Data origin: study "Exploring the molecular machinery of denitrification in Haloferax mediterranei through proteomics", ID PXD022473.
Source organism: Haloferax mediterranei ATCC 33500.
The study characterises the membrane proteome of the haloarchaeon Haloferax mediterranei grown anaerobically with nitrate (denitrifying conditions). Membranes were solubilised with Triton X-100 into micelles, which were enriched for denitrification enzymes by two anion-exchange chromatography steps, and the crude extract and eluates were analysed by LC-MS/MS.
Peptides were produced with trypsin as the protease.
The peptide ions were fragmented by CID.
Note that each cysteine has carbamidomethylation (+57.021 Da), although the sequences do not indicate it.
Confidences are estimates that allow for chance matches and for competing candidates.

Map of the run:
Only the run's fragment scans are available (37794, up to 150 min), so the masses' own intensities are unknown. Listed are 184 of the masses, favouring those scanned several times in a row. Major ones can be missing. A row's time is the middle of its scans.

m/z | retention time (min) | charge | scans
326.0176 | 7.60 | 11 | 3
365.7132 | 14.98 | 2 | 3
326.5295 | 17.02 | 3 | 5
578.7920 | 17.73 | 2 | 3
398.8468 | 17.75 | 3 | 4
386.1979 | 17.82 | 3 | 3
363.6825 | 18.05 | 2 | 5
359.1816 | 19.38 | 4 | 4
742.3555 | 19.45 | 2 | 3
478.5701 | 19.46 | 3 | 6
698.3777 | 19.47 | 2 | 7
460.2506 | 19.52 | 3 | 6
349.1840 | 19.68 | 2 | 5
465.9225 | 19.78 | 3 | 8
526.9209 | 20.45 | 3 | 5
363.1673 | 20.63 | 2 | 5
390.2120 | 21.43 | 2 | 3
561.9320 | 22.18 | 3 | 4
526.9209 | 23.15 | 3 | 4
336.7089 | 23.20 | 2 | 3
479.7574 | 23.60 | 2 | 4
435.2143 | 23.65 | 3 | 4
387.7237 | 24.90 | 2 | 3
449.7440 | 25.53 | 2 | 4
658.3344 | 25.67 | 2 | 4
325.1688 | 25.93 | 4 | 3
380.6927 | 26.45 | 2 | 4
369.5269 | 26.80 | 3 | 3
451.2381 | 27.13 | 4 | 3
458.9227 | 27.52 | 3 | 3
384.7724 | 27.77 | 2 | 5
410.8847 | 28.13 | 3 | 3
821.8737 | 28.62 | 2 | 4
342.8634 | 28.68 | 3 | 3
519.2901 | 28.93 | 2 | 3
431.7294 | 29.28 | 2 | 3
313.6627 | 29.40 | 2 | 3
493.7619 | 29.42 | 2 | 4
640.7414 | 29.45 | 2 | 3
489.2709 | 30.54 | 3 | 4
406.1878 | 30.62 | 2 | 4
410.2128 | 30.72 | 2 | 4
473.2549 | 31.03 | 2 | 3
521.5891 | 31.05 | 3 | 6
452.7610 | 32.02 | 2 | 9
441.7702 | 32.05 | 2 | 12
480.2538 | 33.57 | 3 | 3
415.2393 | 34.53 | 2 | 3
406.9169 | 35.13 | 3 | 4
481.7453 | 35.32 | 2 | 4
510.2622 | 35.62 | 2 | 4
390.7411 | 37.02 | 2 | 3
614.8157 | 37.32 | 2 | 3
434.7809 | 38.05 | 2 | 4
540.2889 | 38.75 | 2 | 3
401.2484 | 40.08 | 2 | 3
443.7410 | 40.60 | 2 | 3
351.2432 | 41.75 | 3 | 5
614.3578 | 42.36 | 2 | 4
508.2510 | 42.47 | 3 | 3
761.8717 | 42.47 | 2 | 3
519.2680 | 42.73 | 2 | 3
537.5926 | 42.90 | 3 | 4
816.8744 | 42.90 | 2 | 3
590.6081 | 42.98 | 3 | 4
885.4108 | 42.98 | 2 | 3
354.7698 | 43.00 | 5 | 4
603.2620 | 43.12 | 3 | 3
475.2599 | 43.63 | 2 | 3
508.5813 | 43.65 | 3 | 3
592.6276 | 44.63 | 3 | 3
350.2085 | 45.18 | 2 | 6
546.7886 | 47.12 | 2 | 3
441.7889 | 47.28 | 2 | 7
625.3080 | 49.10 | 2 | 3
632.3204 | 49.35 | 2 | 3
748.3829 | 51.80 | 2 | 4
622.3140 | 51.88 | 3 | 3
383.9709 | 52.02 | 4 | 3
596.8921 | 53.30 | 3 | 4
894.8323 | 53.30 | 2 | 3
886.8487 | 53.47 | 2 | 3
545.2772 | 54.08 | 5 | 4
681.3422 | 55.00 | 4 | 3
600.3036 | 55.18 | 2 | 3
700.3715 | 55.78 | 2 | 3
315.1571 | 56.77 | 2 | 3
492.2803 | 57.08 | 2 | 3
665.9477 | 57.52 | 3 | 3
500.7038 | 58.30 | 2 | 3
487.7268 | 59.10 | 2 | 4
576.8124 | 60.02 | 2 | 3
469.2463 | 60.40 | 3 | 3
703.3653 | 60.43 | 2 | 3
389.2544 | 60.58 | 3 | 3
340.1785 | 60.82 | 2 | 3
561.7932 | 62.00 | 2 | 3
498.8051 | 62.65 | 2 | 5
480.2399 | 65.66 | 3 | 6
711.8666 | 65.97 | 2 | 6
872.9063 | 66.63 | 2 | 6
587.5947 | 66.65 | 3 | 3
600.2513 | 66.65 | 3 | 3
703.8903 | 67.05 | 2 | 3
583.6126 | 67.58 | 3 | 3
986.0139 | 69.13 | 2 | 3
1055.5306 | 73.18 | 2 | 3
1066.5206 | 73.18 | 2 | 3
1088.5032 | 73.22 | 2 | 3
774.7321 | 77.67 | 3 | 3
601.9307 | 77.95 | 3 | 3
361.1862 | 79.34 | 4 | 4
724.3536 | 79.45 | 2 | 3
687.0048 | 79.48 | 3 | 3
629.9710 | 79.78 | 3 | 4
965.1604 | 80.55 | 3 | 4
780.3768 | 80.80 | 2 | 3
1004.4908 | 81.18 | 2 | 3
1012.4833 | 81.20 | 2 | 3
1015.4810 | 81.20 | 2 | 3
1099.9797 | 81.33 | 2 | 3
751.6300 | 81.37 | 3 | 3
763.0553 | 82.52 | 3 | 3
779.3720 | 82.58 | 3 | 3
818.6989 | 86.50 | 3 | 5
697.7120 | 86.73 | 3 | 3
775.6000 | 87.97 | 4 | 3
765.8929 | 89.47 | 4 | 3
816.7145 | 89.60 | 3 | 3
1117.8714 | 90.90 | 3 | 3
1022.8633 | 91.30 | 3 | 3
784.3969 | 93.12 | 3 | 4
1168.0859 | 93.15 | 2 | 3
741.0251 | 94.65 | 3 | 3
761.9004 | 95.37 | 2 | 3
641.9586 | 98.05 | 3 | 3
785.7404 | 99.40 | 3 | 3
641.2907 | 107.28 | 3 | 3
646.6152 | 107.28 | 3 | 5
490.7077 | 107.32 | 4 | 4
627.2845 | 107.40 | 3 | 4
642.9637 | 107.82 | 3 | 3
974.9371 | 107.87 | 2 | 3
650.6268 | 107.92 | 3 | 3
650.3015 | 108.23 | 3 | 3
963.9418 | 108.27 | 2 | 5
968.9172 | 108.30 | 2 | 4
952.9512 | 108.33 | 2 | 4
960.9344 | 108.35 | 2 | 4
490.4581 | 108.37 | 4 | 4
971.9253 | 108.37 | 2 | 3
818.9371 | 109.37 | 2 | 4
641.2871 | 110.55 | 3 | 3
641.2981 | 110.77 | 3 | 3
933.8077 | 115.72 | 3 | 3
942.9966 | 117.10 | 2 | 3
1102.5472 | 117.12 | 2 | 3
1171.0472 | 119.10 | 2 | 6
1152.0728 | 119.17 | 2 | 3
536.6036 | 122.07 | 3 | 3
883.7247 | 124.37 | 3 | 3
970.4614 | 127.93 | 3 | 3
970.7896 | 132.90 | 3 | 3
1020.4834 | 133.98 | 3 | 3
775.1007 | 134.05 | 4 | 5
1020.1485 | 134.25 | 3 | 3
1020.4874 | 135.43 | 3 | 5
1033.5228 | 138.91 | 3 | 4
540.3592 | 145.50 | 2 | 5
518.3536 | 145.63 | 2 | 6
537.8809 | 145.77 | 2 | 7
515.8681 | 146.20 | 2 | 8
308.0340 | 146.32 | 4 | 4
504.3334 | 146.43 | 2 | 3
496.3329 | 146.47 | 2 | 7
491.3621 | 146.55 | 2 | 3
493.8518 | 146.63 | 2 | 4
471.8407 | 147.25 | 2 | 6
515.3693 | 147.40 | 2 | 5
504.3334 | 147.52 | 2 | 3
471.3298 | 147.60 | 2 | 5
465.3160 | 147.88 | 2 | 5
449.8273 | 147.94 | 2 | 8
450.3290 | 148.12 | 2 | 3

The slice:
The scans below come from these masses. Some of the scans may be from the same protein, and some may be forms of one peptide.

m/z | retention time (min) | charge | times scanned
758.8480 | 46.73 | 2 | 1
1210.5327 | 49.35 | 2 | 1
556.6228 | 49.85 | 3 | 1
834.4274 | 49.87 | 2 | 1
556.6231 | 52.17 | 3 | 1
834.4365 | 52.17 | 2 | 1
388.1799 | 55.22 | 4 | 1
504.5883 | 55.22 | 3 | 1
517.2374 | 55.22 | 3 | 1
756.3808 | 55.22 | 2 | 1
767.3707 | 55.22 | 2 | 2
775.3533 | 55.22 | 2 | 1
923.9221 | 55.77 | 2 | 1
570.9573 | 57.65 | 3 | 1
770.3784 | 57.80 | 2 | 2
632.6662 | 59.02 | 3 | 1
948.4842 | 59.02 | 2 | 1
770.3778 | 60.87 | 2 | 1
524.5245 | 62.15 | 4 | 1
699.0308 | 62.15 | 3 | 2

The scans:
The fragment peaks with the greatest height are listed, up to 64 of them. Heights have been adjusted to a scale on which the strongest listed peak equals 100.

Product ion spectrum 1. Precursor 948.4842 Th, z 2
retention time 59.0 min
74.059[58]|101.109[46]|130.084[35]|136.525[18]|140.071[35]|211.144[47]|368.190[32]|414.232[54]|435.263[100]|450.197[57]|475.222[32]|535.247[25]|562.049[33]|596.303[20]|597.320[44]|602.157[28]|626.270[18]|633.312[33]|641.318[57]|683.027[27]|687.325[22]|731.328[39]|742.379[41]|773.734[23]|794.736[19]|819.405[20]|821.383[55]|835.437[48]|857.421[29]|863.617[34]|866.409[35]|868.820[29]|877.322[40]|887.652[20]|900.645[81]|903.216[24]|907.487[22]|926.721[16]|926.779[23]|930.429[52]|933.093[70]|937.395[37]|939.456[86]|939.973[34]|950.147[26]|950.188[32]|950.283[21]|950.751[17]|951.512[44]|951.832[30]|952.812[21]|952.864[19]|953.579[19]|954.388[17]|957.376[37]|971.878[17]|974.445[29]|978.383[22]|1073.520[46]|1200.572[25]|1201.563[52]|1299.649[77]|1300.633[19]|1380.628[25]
Peak annotations: y(5) 597.320, b(6) 742.379, b(10) 1200.572, b(11) +V 1299.649, y(1)-NH3 130.084, y(8)-NH3 907.487, y(11)-H2O++ 633.312, y(12)-H2O 1380.628, b(3)-NH3 368.190, b(5)-NH3 596.303, b(11)-H2O++ 641.318, b(15)-H2O++ 866.409, precursor-NH3++ 939.973, imm(T) 74.059
Candidates:
- VERIDEETVEVYTSVK - tentative

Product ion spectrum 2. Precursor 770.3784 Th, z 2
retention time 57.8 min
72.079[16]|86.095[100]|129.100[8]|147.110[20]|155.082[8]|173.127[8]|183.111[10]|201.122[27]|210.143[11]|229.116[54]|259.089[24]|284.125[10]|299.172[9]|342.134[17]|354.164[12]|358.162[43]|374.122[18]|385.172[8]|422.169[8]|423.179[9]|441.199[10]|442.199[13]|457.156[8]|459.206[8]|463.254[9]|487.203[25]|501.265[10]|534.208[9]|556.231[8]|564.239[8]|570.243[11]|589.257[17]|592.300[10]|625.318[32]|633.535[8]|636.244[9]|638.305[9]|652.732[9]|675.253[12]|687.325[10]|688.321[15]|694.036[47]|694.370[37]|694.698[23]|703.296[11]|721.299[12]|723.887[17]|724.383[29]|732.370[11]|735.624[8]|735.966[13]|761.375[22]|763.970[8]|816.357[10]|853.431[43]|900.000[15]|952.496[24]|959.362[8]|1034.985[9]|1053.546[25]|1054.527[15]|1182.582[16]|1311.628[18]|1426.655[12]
Peak annotations: y(5) 625.318, y(6) +V 724.383, y(7) +E 853.431, y(8) +V 952.496, y(9) +T 1053.546, y(10) +E 1182.582, y(11) +E 1311.628, y(12) +D 1426.655, b(2) +ID 229.116, b(3) +E 358.162, b(4) +E 487.203, b(6) +TV 687.325, b(7) +E 816.357, b(5)-H2O 570.243, a(2) 201.122, a(4) 459.206, precursor-H2O++ 761.375, int. DEE 374.122, imm(V) 72.079, imm(L/I) 86.095
Candidates:
- IDEETVEVYTS(+27.99)VK - fair
- IDEETVEVYT(+27.99)SVK - speculative

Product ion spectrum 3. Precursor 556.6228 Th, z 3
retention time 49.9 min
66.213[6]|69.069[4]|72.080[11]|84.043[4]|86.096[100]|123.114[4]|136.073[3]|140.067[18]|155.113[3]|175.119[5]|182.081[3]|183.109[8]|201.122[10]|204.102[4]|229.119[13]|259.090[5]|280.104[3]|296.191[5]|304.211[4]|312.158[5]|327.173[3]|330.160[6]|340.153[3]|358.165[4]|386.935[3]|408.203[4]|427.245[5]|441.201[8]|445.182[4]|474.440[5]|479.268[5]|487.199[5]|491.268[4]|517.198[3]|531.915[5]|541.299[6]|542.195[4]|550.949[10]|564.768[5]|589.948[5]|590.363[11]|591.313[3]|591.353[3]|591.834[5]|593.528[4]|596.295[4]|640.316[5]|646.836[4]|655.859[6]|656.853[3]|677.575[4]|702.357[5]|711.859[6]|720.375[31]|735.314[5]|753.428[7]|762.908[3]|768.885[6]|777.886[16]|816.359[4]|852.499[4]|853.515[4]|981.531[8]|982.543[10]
Peak annotations: y(1) +R 175.119, y(5) 590.363, y(6) +Y 753.428, y(7) +V 852.499, y(8) +E 981.531, y(8)++ 491.268, y(11)++ +ETV 655.859, y(12)++ +E 720.375, y(13)++ +D 777.886, b(2) +ID 229.119, b(3) +E 358.165, b(4) +E 487.199, b(7) +TVE 816.359, y(11)-H2O++ 646.836, y(12)-NH3++ 711.859, y(13)-H2O++ 768.885, b(3)-H2O 340.153, a(2) 201.122, a(3) 330.160, precursor-NH3+++ 550.949, imm(V) 72.080, imm(L/I) 86.096, imm(Y) 136.073, y(8) M+1 982.543
Candidates:
- IDEETVEVYTSVKR - firm

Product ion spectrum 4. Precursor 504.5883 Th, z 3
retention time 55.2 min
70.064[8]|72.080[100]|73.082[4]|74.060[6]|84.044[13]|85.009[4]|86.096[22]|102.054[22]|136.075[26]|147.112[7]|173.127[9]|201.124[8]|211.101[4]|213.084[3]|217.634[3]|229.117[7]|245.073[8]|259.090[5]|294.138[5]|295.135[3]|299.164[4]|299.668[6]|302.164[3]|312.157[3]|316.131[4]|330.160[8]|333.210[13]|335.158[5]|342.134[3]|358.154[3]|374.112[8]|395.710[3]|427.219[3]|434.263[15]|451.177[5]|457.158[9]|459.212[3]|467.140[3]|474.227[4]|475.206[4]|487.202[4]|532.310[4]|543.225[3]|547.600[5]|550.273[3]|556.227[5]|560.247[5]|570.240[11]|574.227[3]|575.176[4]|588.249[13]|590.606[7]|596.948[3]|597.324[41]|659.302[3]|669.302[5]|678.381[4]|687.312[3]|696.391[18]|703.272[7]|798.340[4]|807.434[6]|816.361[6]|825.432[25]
Relative to scan 3, the neutral mass is about 156.10 Da lighter. Shared peaks include scan 3's b(2), b(4) and b(7). Shifted by that mass: scan 3's y(5) to 434.263 (y(4) here), y(6) to 597.324 (y(5) here), y(7) to 696.391 (y(6) here), y(8) to 825.432 (y(7) here).
Peak annotations: y(1) +K 147.112, y(1)++ 74.060, y(3) +SV 333.210, y(4) +T 434.263, y(4)++ 217.634, y(5) +Y 597.324, y(5)++ 299.164, y(6) +V 696.391, y(7) +E 825.432, b(2) +ID 229.117, b(3) +E 358.154, b(4) +E 487.202, b(5) +T 588.249, b(6) +V 687.312, b(7) +E 816.361, y(6)-H2O 678.381, y(7)-H2O 807.434, b(5)-H2O 570.240, b(6)-H2O 669.302, b(7)-H2O 798.340, a(2) 201.124, a(3) 330.160, int. EE 259.090, imm(V) 72.080, imm(E-H2O) 84.044, imm(L/I) 86.096, imm(E) 102.054, imm(Y) 136.075, imm(V) M+1 73.082
Candidates:
- IDEETVEVYTSVK - firm

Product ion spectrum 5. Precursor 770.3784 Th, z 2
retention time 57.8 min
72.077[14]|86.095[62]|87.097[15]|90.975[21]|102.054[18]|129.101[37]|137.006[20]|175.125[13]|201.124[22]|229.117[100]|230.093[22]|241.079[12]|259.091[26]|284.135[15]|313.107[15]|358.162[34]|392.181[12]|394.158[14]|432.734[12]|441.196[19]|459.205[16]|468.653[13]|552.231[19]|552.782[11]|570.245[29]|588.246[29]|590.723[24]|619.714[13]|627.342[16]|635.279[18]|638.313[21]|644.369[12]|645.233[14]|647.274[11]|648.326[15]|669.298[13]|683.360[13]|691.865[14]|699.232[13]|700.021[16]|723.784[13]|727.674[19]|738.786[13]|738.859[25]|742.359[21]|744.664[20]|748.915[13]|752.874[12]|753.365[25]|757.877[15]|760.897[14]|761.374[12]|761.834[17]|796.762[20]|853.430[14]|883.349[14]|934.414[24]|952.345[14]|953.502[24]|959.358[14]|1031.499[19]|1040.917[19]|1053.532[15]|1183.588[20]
Peak annotations: y(7) 853.430, y(9) +TV 1053.532, b(2) +ID 229.117, b(3) +E 358.162, b(5) +ET 588.246, y(1)-H2O 129.101, b(5)-H2O 570.245, b(6)-H2O 669.298, a(2) 201.124, precursor-H2O++ 761.374, int. EVY 392.181, int. EETV 459.205, imm(V) 72.077, imm(L/I) 86.095, imm(E) 102.054
Candidates:
- IDEETVEVYTS(+27.99)VK - speculative
- IDEETVEVYT(+27.99)SVK - speculative

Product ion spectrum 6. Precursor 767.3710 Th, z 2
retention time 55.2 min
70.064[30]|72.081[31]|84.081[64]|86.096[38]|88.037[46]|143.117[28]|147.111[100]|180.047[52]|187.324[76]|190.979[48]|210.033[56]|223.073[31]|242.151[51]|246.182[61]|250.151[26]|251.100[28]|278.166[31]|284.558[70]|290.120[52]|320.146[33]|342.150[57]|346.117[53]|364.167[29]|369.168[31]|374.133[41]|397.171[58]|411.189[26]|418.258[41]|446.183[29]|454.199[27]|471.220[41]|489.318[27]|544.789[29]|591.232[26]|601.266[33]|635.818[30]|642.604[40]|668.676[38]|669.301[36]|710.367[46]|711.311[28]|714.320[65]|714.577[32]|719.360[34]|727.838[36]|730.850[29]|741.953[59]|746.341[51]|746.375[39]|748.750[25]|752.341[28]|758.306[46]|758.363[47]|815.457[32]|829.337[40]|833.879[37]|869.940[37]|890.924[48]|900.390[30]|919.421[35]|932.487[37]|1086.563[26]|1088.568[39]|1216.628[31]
Peak annotations: no assignments
Candidates: no confident match

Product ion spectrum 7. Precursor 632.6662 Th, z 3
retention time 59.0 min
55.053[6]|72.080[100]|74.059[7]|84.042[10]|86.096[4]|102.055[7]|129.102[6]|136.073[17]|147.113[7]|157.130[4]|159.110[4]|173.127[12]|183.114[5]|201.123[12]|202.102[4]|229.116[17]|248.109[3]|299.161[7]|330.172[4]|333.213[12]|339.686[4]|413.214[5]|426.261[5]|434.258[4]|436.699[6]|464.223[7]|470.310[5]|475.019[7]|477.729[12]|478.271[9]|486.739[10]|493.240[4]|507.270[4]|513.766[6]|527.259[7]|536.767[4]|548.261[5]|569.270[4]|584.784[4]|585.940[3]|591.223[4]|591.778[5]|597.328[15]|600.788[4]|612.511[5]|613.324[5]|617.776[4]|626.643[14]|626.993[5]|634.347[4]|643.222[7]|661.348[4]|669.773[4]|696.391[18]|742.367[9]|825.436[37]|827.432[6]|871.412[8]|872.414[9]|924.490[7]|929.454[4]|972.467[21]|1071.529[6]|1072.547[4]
Compared with scan 4, the neutral mass is about 384.23 Da heavier. Recurring here: scan 4's y(1), y(1)++, y(3), y(4), y(5), y(5)++, y(6) and y(7). Shifted by that mass: scan 4's b(5) to 972.467 (b(8) here), b(6) to 1071.529 (b(9) here).
Peak annotations: y(1) +K 147.113, y(1)++ 74.059, y(3) +SV 333.213, y(4) +T 434.258, y(5) +Y 597.328, y(5)++ 299.161, y(6) +V 696.391, y(7) +E 825.436, y(7)++ 413.214, y(8) +V 924.490, b(2) +VE 229.116, b(5) +RID 613.324, b(6) +E 742.367, b(7) +E 871.412, b(8) +T 972.467, b(8)++ 486.739, b(9) +V 1071.529, b(10)++ +E 600.788, y(1)-H2O 129.102, b(8)-H2O++ 477.729, b(9)-H2O++ 527.259, b(10)-H2O++ 591.778, a(2) 201.123, precursor-H2O+++ 626.643, precursor-NH3+++ 626.993, imm(V) 72.080, imm(L/I) 86.096, imm(E) 102.055, imm(Y) 136.073, b(7) M+1 872.414
Candidates:
- VERIDEETVEVYTSVK - good

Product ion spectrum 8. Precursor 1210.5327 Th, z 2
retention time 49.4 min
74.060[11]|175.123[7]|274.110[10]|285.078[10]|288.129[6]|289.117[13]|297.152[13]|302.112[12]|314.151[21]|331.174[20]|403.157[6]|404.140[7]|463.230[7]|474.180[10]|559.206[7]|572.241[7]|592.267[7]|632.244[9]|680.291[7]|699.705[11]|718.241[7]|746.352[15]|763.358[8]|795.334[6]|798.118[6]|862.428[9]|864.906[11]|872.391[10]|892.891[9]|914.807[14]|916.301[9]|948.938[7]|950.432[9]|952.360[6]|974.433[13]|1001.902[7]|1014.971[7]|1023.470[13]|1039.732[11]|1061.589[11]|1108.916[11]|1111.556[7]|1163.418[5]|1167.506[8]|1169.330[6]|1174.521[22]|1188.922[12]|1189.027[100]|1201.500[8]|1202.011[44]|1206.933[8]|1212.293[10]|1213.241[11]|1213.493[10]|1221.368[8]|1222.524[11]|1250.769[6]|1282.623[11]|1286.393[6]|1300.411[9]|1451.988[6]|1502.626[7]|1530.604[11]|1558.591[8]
Peak annotations: y(4) 463.230, y(5) +E 592.267, y(6) +K(+43.01) 763.358, y(7) +V 862.428, y(10) +KEY 1282.623, b(2) +TW 288.129, b(3) +D 403.157, b(8) 952.360, b(13) 1558.591, y(14)-NH3++ 872.391, a(1) 74.060, precursor-H2O++ 1201.500, precursor-NH3++ 1202.011
Candidates:
- TWDAADYEGEKEYVK(+43.01)ESNSR - tentative

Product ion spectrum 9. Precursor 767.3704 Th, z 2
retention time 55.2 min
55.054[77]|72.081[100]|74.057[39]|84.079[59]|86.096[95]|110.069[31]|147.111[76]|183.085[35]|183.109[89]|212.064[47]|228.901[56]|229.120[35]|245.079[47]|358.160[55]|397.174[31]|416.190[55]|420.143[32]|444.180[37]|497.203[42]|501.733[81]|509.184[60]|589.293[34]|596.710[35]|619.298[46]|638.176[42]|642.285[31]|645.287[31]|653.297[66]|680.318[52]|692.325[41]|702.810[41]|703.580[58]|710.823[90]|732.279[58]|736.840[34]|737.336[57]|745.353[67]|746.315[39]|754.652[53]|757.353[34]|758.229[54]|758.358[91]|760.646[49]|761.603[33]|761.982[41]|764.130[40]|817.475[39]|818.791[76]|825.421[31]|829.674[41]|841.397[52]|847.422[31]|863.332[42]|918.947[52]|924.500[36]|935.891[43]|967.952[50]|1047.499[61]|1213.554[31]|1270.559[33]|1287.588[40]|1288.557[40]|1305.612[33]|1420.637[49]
Compared with scan 4, the neutral mass is about 21.98 Da heavier. The peaks in common include that scan's b(2), b(3), y(1) and y(7). Shifted by that mass: that scan's b(4) to 509.184.
Peak annotations: y(1) +K 147.111, y(7) 825.421, y(8) +V 924.500, y(11) +EE(+21.98)T 1305.612, y(12) +D 1420.637, y(12)++ 710.823, b(2) +ID 229.120, b(3) +E 358.160, b(4) +E(+21.98) 509.184, b(11) 1288.557, y(11)-H2O 1287.588, precursor-H2O++ 758.358, imm(V) 72.081, imm(K-NH3) 84.079, imm(L/I) 86.096
Candidates:
- IDEETVEVYTSVK with a sodium ion in place of a proton (+21.982 Da); the site is not settled - good

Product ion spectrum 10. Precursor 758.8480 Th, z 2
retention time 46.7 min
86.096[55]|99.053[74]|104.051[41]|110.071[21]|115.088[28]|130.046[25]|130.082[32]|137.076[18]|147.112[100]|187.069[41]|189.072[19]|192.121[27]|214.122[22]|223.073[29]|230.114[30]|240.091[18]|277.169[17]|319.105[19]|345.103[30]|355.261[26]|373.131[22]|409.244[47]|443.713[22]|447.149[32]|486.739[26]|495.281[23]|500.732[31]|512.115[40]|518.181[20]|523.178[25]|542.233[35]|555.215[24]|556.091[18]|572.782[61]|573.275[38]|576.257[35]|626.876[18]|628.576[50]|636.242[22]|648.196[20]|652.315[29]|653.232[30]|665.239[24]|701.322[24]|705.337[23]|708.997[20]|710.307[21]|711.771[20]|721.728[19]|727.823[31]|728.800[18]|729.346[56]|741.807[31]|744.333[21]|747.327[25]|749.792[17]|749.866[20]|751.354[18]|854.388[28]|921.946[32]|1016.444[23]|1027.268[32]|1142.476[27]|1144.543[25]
Peak annotations: y(1) +K 147.112, y(3) +YV 409.244, y(9) 1144.543, y(9)++ 572.782, y(12)++ +AAD 701.322, b(2) +DA 187.069, b(4) +AD 373.131, b(6) +YE 665.239, b(11)++ 636.242, b(3)-H2O 240.091, b(5)-H2O 518.181, a(3) 230.114
Candidates:
- DAADYEGEKEYVK - firm

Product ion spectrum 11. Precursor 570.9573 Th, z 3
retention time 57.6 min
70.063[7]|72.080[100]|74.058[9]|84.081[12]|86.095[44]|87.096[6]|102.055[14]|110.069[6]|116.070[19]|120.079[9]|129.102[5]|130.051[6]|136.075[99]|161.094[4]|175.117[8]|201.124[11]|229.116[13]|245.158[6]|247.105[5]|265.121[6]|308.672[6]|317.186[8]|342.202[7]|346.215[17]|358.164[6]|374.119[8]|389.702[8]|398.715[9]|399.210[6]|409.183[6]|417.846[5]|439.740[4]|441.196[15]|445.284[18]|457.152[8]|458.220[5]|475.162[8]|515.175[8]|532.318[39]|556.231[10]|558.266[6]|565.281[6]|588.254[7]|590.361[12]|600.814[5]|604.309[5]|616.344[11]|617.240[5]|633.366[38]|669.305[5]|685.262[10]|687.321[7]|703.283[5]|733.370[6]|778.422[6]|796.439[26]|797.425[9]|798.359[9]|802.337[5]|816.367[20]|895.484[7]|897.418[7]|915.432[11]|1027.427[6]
Compared with scan 3, this peptide measures about 43.00 Da heavier. Shared peaks include scan 3's b(2), b(3), b(7) and y(1). Shifted by that mass: scan 3's y(5) to 633.366, y(6) to 796.439, y(7) to 895.484.
Peak annotations: y(1) +R 175.117, y(2) +K(+43.01) 346.215, y(3) +V 445.284, y(4) +S 532.318, y(5) +T 633.366, y(5)++ 317.186, y(6) +Y 796.439, y(6)++ 398.715, y(7) +V 895.484, b(2) +ID 229.116, b(3) +E 358.164, b(5) +ET 588.254, b(6) +V 687.321, b(7) +E 816.367, b(8) +V 915.432, y(5)-NH3 616.344, y(5)-NH3++ 308.672, y(6)-H2O 778.422, y(7)-NH3++ 439.740, y(10)-NH3++ 604.309, y(12)-NH3++ 733.370, b(6)-H2O 669.305, b(7)-H2O 798.359, b(8)-H2O 897.418, a(2) 201.124, precursor-NH3+++ 565.281, int. DEE 374.119, int. DEET 475.162, imm(V) 72.080, imm(T) 74.058, imm(L/I) 86.095, imm(E) 102.055, imm(Y) 136.075
Candidates:
- IDEETVEVYTSVK(+43.01)R - good

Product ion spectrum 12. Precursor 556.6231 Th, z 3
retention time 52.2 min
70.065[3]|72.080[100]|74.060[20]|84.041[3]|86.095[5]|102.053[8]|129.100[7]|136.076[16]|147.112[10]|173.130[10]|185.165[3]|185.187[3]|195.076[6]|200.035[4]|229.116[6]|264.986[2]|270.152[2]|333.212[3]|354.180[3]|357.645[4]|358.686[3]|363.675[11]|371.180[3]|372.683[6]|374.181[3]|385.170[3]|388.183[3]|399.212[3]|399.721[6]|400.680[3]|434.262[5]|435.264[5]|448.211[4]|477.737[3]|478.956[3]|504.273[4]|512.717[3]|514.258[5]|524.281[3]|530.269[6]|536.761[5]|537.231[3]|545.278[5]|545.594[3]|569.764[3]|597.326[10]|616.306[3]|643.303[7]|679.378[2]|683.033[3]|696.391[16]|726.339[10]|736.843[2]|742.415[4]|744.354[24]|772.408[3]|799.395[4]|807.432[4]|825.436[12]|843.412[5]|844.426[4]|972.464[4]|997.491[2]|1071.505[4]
Compared with scan 4, this peptide measures about 156.10 Da heavier. Recurring here: scan 4's y(1), y(1)++, y(3), y(4), y(5), y(6) and y(7). Shifted by that mass: that scan's b(3) to 514.258 (b(4) here), b(4) to 643.303 (b(5) here), b(5) to 744.354 (b(6) here), b(6) to 843.412 (b(7) here), b(7) to 972.464 (b(8) here).
Peak annotations: y(1) +K 147.112, y(1)++ 74.060, y(3) +SV 333.212, y(4) +T 434.262, y(5) +Y 597.326, y(6) +V 696.391, y(7) +E 825.436, b(4) 514.258, b(5) +E 643.303, b(6) +T 744.354, b(6)++ 372.683, b(7) +V 843.412, b(8) +E 972.464, y(6)-NH3 679.378, y(7)-H2O 807.432, y(9)-H2O++ 504.273, b(6)-H2O 726.339, b(6)-H2O++ 363.675, b(8)-H2O++ 477.737, int. ID 229.116, imm(V) 72.080, imm(L/I) 86.095, imm(Y) 136.076
Candidates:
- RIDEETVEVYTSVK - firm

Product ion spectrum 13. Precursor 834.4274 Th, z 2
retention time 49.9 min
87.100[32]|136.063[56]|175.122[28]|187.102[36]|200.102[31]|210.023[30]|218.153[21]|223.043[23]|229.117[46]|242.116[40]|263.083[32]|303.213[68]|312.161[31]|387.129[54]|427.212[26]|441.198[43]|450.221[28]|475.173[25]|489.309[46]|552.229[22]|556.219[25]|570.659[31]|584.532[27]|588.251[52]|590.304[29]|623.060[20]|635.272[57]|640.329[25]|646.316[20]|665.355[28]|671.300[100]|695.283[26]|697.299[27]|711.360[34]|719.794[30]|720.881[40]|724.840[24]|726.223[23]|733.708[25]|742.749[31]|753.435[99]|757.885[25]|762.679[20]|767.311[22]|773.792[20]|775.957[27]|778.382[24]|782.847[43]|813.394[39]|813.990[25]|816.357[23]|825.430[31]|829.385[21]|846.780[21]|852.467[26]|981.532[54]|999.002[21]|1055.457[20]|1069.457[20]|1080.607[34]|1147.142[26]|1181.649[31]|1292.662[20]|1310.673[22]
The same neutral mass as scan 3, in a different charge state and at about the same time. The peaks in common include that scan's b(2), b(7), y(1), y(6) and y(8).
Peak annotations: y(1) +R 175.122, y(2) +K 303.213, y(4) +SV 489.309, y(6) +YT 753.435, y(8) +EV 981.532, y(9) +V 1080.607, y(10) +T 1181.649, y(11) +E 1310.673, b(2) +ID 229.117, b(5) +EET 588.251, b(7) +VE 816.357, y(11)-H2O 1292.662, y(12)-H2O++ 711.360, precursor-H2O++ 825.430
Candidates:
- IDEETVEVYTSVKR - firm

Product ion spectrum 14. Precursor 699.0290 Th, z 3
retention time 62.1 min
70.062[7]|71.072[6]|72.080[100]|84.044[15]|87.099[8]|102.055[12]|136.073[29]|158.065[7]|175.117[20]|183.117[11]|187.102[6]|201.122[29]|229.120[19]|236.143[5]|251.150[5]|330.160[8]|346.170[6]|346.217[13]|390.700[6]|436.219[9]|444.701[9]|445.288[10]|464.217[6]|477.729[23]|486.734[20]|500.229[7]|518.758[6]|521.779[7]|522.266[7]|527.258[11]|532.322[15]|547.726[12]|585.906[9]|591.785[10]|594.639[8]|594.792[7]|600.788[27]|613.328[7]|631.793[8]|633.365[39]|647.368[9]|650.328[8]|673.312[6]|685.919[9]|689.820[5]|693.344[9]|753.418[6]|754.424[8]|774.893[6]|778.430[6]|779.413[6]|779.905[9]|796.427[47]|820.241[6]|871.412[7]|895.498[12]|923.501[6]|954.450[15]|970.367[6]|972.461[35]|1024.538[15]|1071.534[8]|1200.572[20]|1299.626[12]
Against scan 11, the neutral mass is about 384.22 Da heavier. Shared peaks include scan 11's y(1), y(2), y(3), y(4), y(5), y(6) and y(7). Shifted by that mass: scan 11's b(2) to 613.328 (b(5) here), b(5) to 972.461 (b(8) here), b(6) to 1071.534 (b(9) here), b(7) to 1200.572 (b(10) here), b(8) to 1299.626 (b(11) here).
Peak annotations: y(1) +R 175.117, y(2) +K(+43.01) 346.217, y(3) +V 445.288, y(4) +S 532.322, y(5) +T 633.365, y(6) +Y 796.427, y(7) +V 895.498, y(8) +E 1024.538, b(2) +VE 229.120, b(5) +RID 613.328, b(7) +EE 871.412, b(8) +T 972.461, b(8)++ 486.734, b(9) +V 1071.534, b(10) +E 1200.572, b(10)++ 600.788, b(11) +V 1299.626, b(11)++ 650.328, y(6)-NH3 779.413, b(8)-H2O 954.450, b(8)-H2O++ 477.729, b(9)-H2O++ 527.258, b(10)-H2O++ 591.785, a(2) 201.122, precursor-NH3+++ 693.344, imm(V) 72.080, imm(E-H2O) 84.044, imm(E) 102.055, imm(Y) 136.073
Candidates:
- VERIDEETVEVYTSVK(+43.01)R - good

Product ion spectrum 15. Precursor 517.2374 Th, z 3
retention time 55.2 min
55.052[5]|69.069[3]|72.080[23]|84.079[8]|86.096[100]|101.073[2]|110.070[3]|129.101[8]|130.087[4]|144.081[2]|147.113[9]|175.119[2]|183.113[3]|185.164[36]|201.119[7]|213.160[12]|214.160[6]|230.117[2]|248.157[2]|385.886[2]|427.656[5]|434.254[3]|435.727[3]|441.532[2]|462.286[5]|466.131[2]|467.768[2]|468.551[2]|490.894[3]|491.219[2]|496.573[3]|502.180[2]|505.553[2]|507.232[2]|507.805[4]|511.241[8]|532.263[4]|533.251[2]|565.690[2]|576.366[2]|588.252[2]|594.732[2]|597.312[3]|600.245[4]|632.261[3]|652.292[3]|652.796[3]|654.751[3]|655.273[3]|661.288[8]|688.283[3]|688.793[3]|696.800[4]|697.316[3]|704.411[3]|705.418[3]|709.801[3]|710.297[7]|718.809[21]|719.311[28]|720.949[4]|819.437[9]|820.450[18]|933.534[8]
Relative to scan 4, the neutral mass is about 37.95 Da heavier. Shared peaks include that scan's b(5), y(1) and y(4).
Peak annotations: y(1) +K 147.113, y(4) +TSV 434.254, y(9)++ 532.263, y(11)++ +EE 661.288, y(12)++ +D 718.809, b(5) 588.252, y(1)-H2O 129.101, y(1)-NH3 130.087, y(11)-H2O++ 652.292, y(12)-H2O++ 709.801, y(12)-NH3++ 710.297, precursor-H2O+++ 511.241, imm(V) 72.080, imm(L/I) 86.096, y(11)-H2O++ M+1 652.796, y(12)++ M+1 719.311
Candidates:
- IDEETVEVYTSVK plus a calcium ion in place of two protons (+37.947 Da), site not determined - good

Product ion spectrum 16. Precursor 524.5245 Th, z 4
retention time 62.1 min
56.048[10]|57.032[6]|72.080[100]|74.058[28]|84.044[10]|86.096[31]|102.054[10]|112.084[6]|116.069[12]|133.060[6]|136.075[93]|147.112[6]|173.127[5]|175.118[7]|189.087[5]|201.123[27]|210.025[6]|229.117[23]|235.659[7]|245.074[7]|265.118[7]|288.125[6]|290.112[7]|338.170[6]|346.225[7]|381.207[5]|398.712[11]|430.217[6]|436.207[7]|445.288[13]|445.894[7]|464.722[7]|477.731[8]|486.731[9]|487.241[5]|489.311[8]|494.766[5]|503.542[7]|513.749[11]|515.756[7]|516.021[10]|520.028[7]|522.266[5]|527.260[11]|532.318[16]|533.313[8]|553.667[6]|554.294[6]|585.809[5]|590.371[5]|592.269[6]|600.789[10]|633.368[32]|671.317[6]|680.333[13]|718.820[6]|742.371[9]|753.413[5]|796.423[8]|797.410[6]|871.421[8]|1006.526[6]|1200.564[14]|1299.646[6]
The same neutral mass as scan 14, at another charge and at about the same time. The peaks in common include that scan's b(10)++, b(11), y(1), y(2), y(3), y(4), y(5) and y(6).
Peak annotations: y(1) +R 175.118, y(2) +K(+43.01) 346.225, y(3) +V 445.288, y(4) +S 532.318, y(5) +T 633.368, y(6) +Y 796.423, y(6)++ 398.712, b(2) +VE 229.117, b(6) 742.371, b(7) +E 871.421, b(7)++ 436.207, b(8)++ +T 486.731, b(10) +VE 1200.564, b(10)++ 600.789, b(11) +V 1299.646, y(8)-H2O 1006.526, b(8)-H2O++ 477.731, b(9)-H2O++ 527.260, b(10)-NH3++ 592.269, a(2) 201.123, precursor-H2O++++ 520.028, int. TS 189.087, int. DE 245.074, int. YT 265.118, imm(V) 72.080, imm(T) 74.058, imm(E-H2O) 84.044, imm(L/I) 86.096, imm(E) 102.054, imm(Y) 136.075
Candidates:
- VERIDEETVEVYTSVK(+43.01)R - good

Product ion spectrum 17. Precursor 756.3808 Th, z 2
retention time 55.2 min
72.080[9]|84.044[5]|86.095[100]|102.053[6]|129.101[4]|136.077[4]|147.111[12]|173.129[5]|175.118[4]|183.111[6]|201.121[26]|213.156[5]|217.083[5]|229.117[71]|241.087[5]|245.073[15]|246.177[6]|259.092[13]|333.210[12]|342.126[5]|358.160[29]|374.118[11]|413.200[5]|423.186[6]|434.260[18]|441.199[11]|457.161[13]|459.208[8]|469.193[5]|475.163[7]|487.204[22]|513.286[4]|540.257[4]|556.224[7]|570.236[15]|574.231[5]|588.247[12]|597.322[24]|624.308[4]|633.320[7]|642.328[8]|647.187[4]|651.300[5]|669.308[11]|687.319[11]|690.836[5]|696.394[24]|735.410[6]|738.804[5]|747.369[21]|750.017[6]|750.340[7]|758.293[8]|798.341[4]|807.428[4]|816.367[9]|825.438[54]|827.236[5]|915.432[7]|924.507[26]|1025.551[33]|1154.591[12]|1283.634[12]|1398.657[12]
The same neutral mass as scan 4, in a different charge state and at about the same time. Recurring here: that scan's b(6), b(7), y(1), y(3), y(4), y(5), y(6) and y(7).
Peak annotations: y(1) +K 147.111, y(2) +V 246.177, y(3) +S 333.210, y(4) +T 434.260, y(5) +Y 597.322, y(6) +V 696.394, y(7) +E 825.438, y(8) +V 924.507, y(9) +T 1025.551, y(9)++ 513.286, y(10) +E 1154.591, y(11) +E 1283.634, y(11)++ 642.328, y(12) +D 1398.657, b(2) +ID 229.117, b(3) +E 358.160, b(4) +E 487.204, b(5) +T 588.247, b(6) +V 687.319, b(7) +E 816.367, b(8) +V 915.432, y(1)-H2O 129.101, y(7)-H2O 807.428, y(11)-H2O++ 633.320, y(12)-H2O++ 690.836, b(4)-H2O 469.193, b(5)-H2O 570.236, b(6)-H2O 669.308, b(7)-H2O 798.341, a(2) 201.121, a(4) 459.208, precursor-H2O++ 747.369, int. EE 259.092, int. DEE 374.118, int. DEET 475.163, imm(V) 72.080, imm(E-H2O) 84.044, imm(L/I) 86.095, imm(Y) 136.077
Candidates:
- IDEETVEVYTSVK - firm

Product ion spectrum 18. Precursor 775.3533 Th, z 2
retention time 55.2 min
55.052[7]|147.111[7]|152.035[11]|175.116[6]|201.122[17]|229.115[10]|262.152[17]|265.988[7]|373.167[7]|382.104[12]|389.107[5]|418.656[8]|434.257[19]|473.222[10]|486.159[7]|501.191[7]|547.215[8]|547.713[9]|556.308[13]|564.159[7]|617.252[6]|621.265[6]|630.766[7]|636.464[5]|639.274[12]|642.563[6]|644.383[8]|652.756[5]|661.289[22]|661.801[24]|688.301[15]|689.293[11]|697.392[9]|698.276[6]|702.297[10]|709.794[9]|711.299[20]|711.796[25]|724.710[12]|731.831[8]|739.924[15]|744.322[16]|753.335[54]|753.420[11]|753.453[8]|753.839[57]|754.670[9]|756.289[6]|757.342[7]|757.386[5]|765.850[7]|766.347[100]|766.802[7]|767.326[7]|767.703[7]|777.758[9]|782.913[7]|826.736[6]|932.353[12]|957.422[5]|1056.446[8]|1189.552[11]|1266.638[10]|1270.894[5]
Peak annotations: no assignments
Candidates: unassigned

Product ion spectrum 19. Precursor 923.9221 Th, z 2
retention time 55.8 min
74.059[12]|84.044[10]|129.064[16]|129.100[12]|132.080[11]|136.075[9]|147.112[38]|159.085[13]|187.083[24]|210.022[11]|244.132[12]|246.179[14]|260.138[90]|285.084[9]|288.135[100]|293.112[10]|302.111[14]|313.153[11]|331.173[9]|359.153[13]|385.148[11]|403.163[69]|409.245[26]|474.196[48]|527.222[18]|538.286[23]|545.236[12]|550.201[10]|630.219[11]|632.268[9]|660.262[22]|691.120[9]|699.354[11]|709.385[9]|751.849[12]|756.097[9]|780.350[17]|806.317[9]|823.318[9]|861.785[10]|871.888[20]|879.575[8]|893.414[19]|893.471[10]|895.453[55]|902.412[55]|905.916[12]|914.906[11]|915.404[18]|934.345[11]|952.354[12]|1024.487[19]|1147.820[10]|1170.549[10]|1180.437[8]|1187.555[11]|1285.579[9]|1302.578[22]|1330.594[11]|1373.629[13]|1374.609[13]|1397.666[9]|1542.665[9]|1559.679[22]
Peak annotations: y(1) +K 147.112, y(2) +V 246.179, y(3) +Y 409.245, y(4) +E 538.286, y(5) +K(+43.01) 709.385, y(7) +GE 895.453, y(8) +E 1024.487, y(9) +Y 1187.555, y(10) +D 1302.578, y(11) +A 1373.629, y(13) +DA 1559.679, y(13)++ 780.350, b(2) +TW 288.135, b(3) +D 403.163, b(4) +A 474.196, b(5) +A 545.236, b(6) +D 660.262, b(7) +Y 823.318, b(8) +E 952.354, y(1)-H2O 129.100, y(9)-NH3 1170.549, y(10)-NH3 1285.579, y(13)-NH3 1542.665, b(3)-H2O 385.148, b(5)-H2O 527.222, b(8)-H2O 934.345, a(1) 74.059, a(2) 260.138, a(6) 632.268, precursor-H2O++ 914.906, precursor-NH3++ 915.404, int. YE 293.112, int. WD 302.111, imm(E-H2O) 84.044, imm(Y) 136.075
Candidates:
- TWDAADYEGEK(+43.01)EYVK - good

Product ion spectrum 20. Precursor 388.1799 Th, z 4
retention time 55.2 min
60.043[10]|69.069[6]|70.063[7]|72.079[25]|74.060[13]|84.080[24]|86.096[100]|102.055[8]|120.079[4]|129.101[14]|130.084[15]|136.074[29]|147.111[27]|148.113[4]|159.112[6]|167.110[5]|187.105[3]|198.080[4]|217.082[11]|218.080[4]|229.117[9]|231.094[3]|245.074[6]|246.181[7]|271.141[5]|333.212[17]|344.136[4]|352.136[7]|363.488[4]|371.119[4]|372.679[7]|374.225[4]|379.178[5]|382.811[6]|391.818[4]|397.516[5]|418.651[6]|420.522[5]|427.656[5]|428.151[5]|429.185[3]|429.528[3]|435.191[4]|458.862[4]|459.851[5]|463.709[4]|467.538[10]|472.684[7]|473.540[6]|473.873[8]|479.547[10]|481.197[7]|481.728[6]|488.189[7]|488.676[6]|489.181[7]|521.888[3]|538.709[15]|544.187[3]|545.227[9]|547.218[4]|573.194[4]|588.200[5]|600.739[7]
Peak annotations: y(1) +K 147.111, y(1)++ 74.060, y(2) +V 246.181, y(3) +S 333.212, y(3)++ 167.110, y(8)++ 481.728, b(2) +ID 229.117, y(1)-H2O 129.101, y(1)-NH3 130.084, int. SV-CO 159.112, int. SV 187.105, int. DE-CO 217.082, int. ET 231.094, int. DE 245.074, imm(S) 60.043, imm(V) 72.079, imm(K-NH3) 84.080, imm(L/I) 86.096, imm(E) 102.055, imm(Y) 136.074, y(1) M+1 148.113
Candidates:
- IDEETVEVYTSVK + a calcium ion in place of two protons (+37.947 Da) (site open) - tentative

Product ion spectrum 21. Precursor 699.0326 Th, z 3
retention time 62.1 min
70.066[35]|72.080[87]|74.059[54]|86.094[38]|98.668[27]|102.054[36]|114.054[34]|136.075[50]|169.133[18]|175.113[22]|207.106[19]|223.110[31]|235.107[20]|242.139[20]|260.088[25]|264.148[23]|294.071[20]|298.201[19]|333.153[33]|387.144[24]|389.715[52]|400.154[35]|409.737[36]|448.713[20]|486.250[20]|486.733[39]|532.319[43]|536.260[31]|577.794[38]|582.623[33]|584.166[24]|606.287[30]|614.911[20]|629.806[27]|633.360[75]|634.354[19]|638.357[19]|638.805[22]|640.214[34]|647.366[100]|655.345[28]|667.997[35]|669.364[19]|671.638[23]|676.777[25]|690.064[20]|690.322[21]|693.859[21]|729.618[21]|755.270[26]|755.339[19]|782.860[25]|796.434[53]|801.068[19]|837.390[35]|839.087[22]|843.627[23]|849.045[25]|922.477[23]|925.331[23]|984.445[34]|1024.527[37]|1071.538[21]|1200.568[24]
Peak annotations: y(4) 532.319, y(5) +T 633.360, y(6) +Y 796.434, y(8) +EV 1024.527, b(8)++ 486.733, b(9) +V 1071.538, b(9)++ 536.260, b(10) +E 1200.568, y(6)-H2O++ 389.715, imm(V) 72.080, imm(T) 74.059, imm(L/I) 86.094, imm(E) 102.054, imm(Y) 136.075
Candidates:
- VERIDEETVEVYTSVK(+43.01)R - tentative

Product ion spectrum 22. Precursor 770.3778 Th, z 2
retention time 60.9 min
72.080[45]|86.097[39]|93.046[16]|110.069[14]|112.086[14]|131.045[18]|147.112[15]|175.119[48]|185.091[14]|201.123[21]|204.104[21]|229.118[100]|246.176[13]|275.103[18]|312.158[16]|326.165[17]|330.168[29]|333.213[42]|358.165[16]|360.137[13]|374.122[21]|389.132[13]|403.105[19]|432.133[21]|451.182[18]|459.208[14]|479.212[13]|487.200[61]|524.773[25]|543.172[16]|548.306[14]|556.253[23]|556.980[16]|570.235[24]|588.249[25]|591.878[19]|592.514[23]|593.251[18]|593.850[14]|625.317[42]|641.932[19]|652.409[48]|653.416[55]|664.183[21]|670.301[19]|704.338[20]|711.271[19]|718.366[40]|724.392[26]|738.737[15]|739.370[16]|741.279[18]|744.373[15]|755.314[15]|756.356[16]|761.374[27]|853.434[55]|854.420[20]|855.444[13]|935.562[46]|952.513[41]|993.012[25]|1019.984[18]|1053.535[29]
Relative to scan 17, the neutral mass is about 27.99 Da heavier. Shared peaks include scan 17's b(2), b(3), b(4), b(5), y(1) and y(3). Moved by the same mass: scan 17's y(5) to 625.317, y(6) to 724.392, y(7) to 853.434, y(8) to 952.513, y(9) to 1053.535.
Peak annotations: y(1) +K 147.112, y(3) +SV 333.213, y(5) +YT(+27.99) 625.317, y(6) +V 724.392, y(7) +E 853.434, y(8) +V 952.513, y(9) +T 1053.535, b(2) +ID 229.118, b(3) +E 358.165, b(4) +E 487.200, b(5) +T 588.249, b(5)-H2O 570.235, a(2) 201.123, a(3) 330.168, a(4) 459.208, precursor-H2O++ 761.374, int. EET 360.137, int. VYT(+27.99)S 479.212, imm(V) 72.080, imm(L/I) 86.097
Candidates:
- IDEETVEVYT(+27.99)SVK - fair
- IDEETVEVYTS(+27.99)VK - speculative

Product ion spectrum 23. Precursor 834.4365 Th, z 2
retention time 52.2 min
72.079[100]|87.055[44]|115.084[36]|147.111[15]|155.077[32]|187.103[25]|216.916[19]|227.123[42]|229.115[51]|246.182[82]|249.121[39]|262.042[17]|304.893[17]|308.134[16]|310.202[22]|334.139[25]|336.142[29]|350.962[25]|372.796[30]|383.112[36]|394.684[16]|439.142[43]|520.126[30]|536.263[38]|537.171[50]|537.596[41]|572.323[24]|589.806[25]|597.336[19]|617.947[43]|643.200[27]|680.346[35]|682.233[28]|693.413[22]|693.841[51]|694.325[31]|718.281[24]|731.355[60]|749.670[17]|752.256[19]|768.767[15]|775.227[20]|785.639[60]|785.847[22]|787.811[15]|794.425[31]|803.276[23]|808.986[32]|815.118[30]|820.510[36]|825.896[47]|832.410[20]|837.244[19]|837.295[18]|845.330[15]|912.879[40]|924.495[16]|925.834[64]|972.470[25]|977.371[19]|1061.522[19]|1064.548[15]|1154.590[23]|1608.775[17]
Peak annotations: no assignments
Candidates: no reliable match

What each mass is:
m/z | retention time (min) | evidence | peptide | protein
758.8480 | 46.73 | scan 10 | DAADYEGEKEYVK | nosZ
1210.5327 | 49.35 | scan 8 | TWDAADYEGEKEYVK(+43.01)ESNSR (only a guess) | nosZ, if the peptide is right
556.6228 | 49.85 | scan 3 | IDEETVEVYTSVKR | nosZ
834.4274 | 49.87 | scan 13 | IDEETVEVYTSVKR | nosZ
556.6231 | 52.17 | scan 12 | RIDEETVEVYTSVK | nosZ
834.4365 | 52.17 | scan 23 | not assigned | -
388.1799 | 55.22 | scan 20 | IDEETVEVYTSVK with a calcium ion in place of two protons (+37.947 Da) (unlocalised) (only a guess) | nosZ, if the peptide is right
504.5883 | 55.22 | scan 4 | IDEETVEVYTSVK | nosZ
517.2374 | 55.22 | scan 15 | IDEETVEVYTSVK with a calcium ion in place of two protons (+37.947 Da); the site is not settled | nosZ
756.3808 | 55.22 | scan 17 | IDEETVEVYTSVK | nosZ
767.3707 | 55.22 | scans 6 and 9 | IDEETVEVYTSVK plus a sodium ion in place of a proton (+21.982 Da), site not determined | nosZ
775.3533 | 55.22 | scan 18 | not assigned | -
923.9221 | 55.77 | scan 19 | TWDAADYEGEK(+43.01)EYVK | nosZ
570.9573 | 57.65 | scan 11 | IDEETVEVYTSVK(+43.01)R | nosZ
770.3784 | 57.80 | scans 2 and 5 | IDEETVEVYTS(+27.99)VK (site uncertain) | nosZ
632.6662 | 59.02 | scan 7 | VERIDEETVEVYTSVK | nosZ
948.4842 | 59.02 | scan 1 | VERIDEETVEVYTSVK (uncertain) | nosZ, if the peptide is right
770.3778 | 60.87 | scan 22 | IDEETVEVYT(+27.99)SVK (site uncertain) | nosZ
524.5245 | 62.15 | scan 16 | VERIDEETVEVYTSVK(+43.01)R | nosZ
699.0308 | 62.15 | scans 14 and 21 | VERIDEETVEVYTSVK(+43.01)R | nosZ

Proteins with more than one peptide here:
- Scans 2, 3, 4, 7, 9, 10, 11, 12, 13, 14, 15, 16, 17, 19 and 22: 7 peptides of Nitrous-oxide reductase (nosZ, I3R9L6). These scans cover residues 547-561 and 567-583 of its 670 residues. Scans 1, 5, 8, 20 and 21 may belong here too.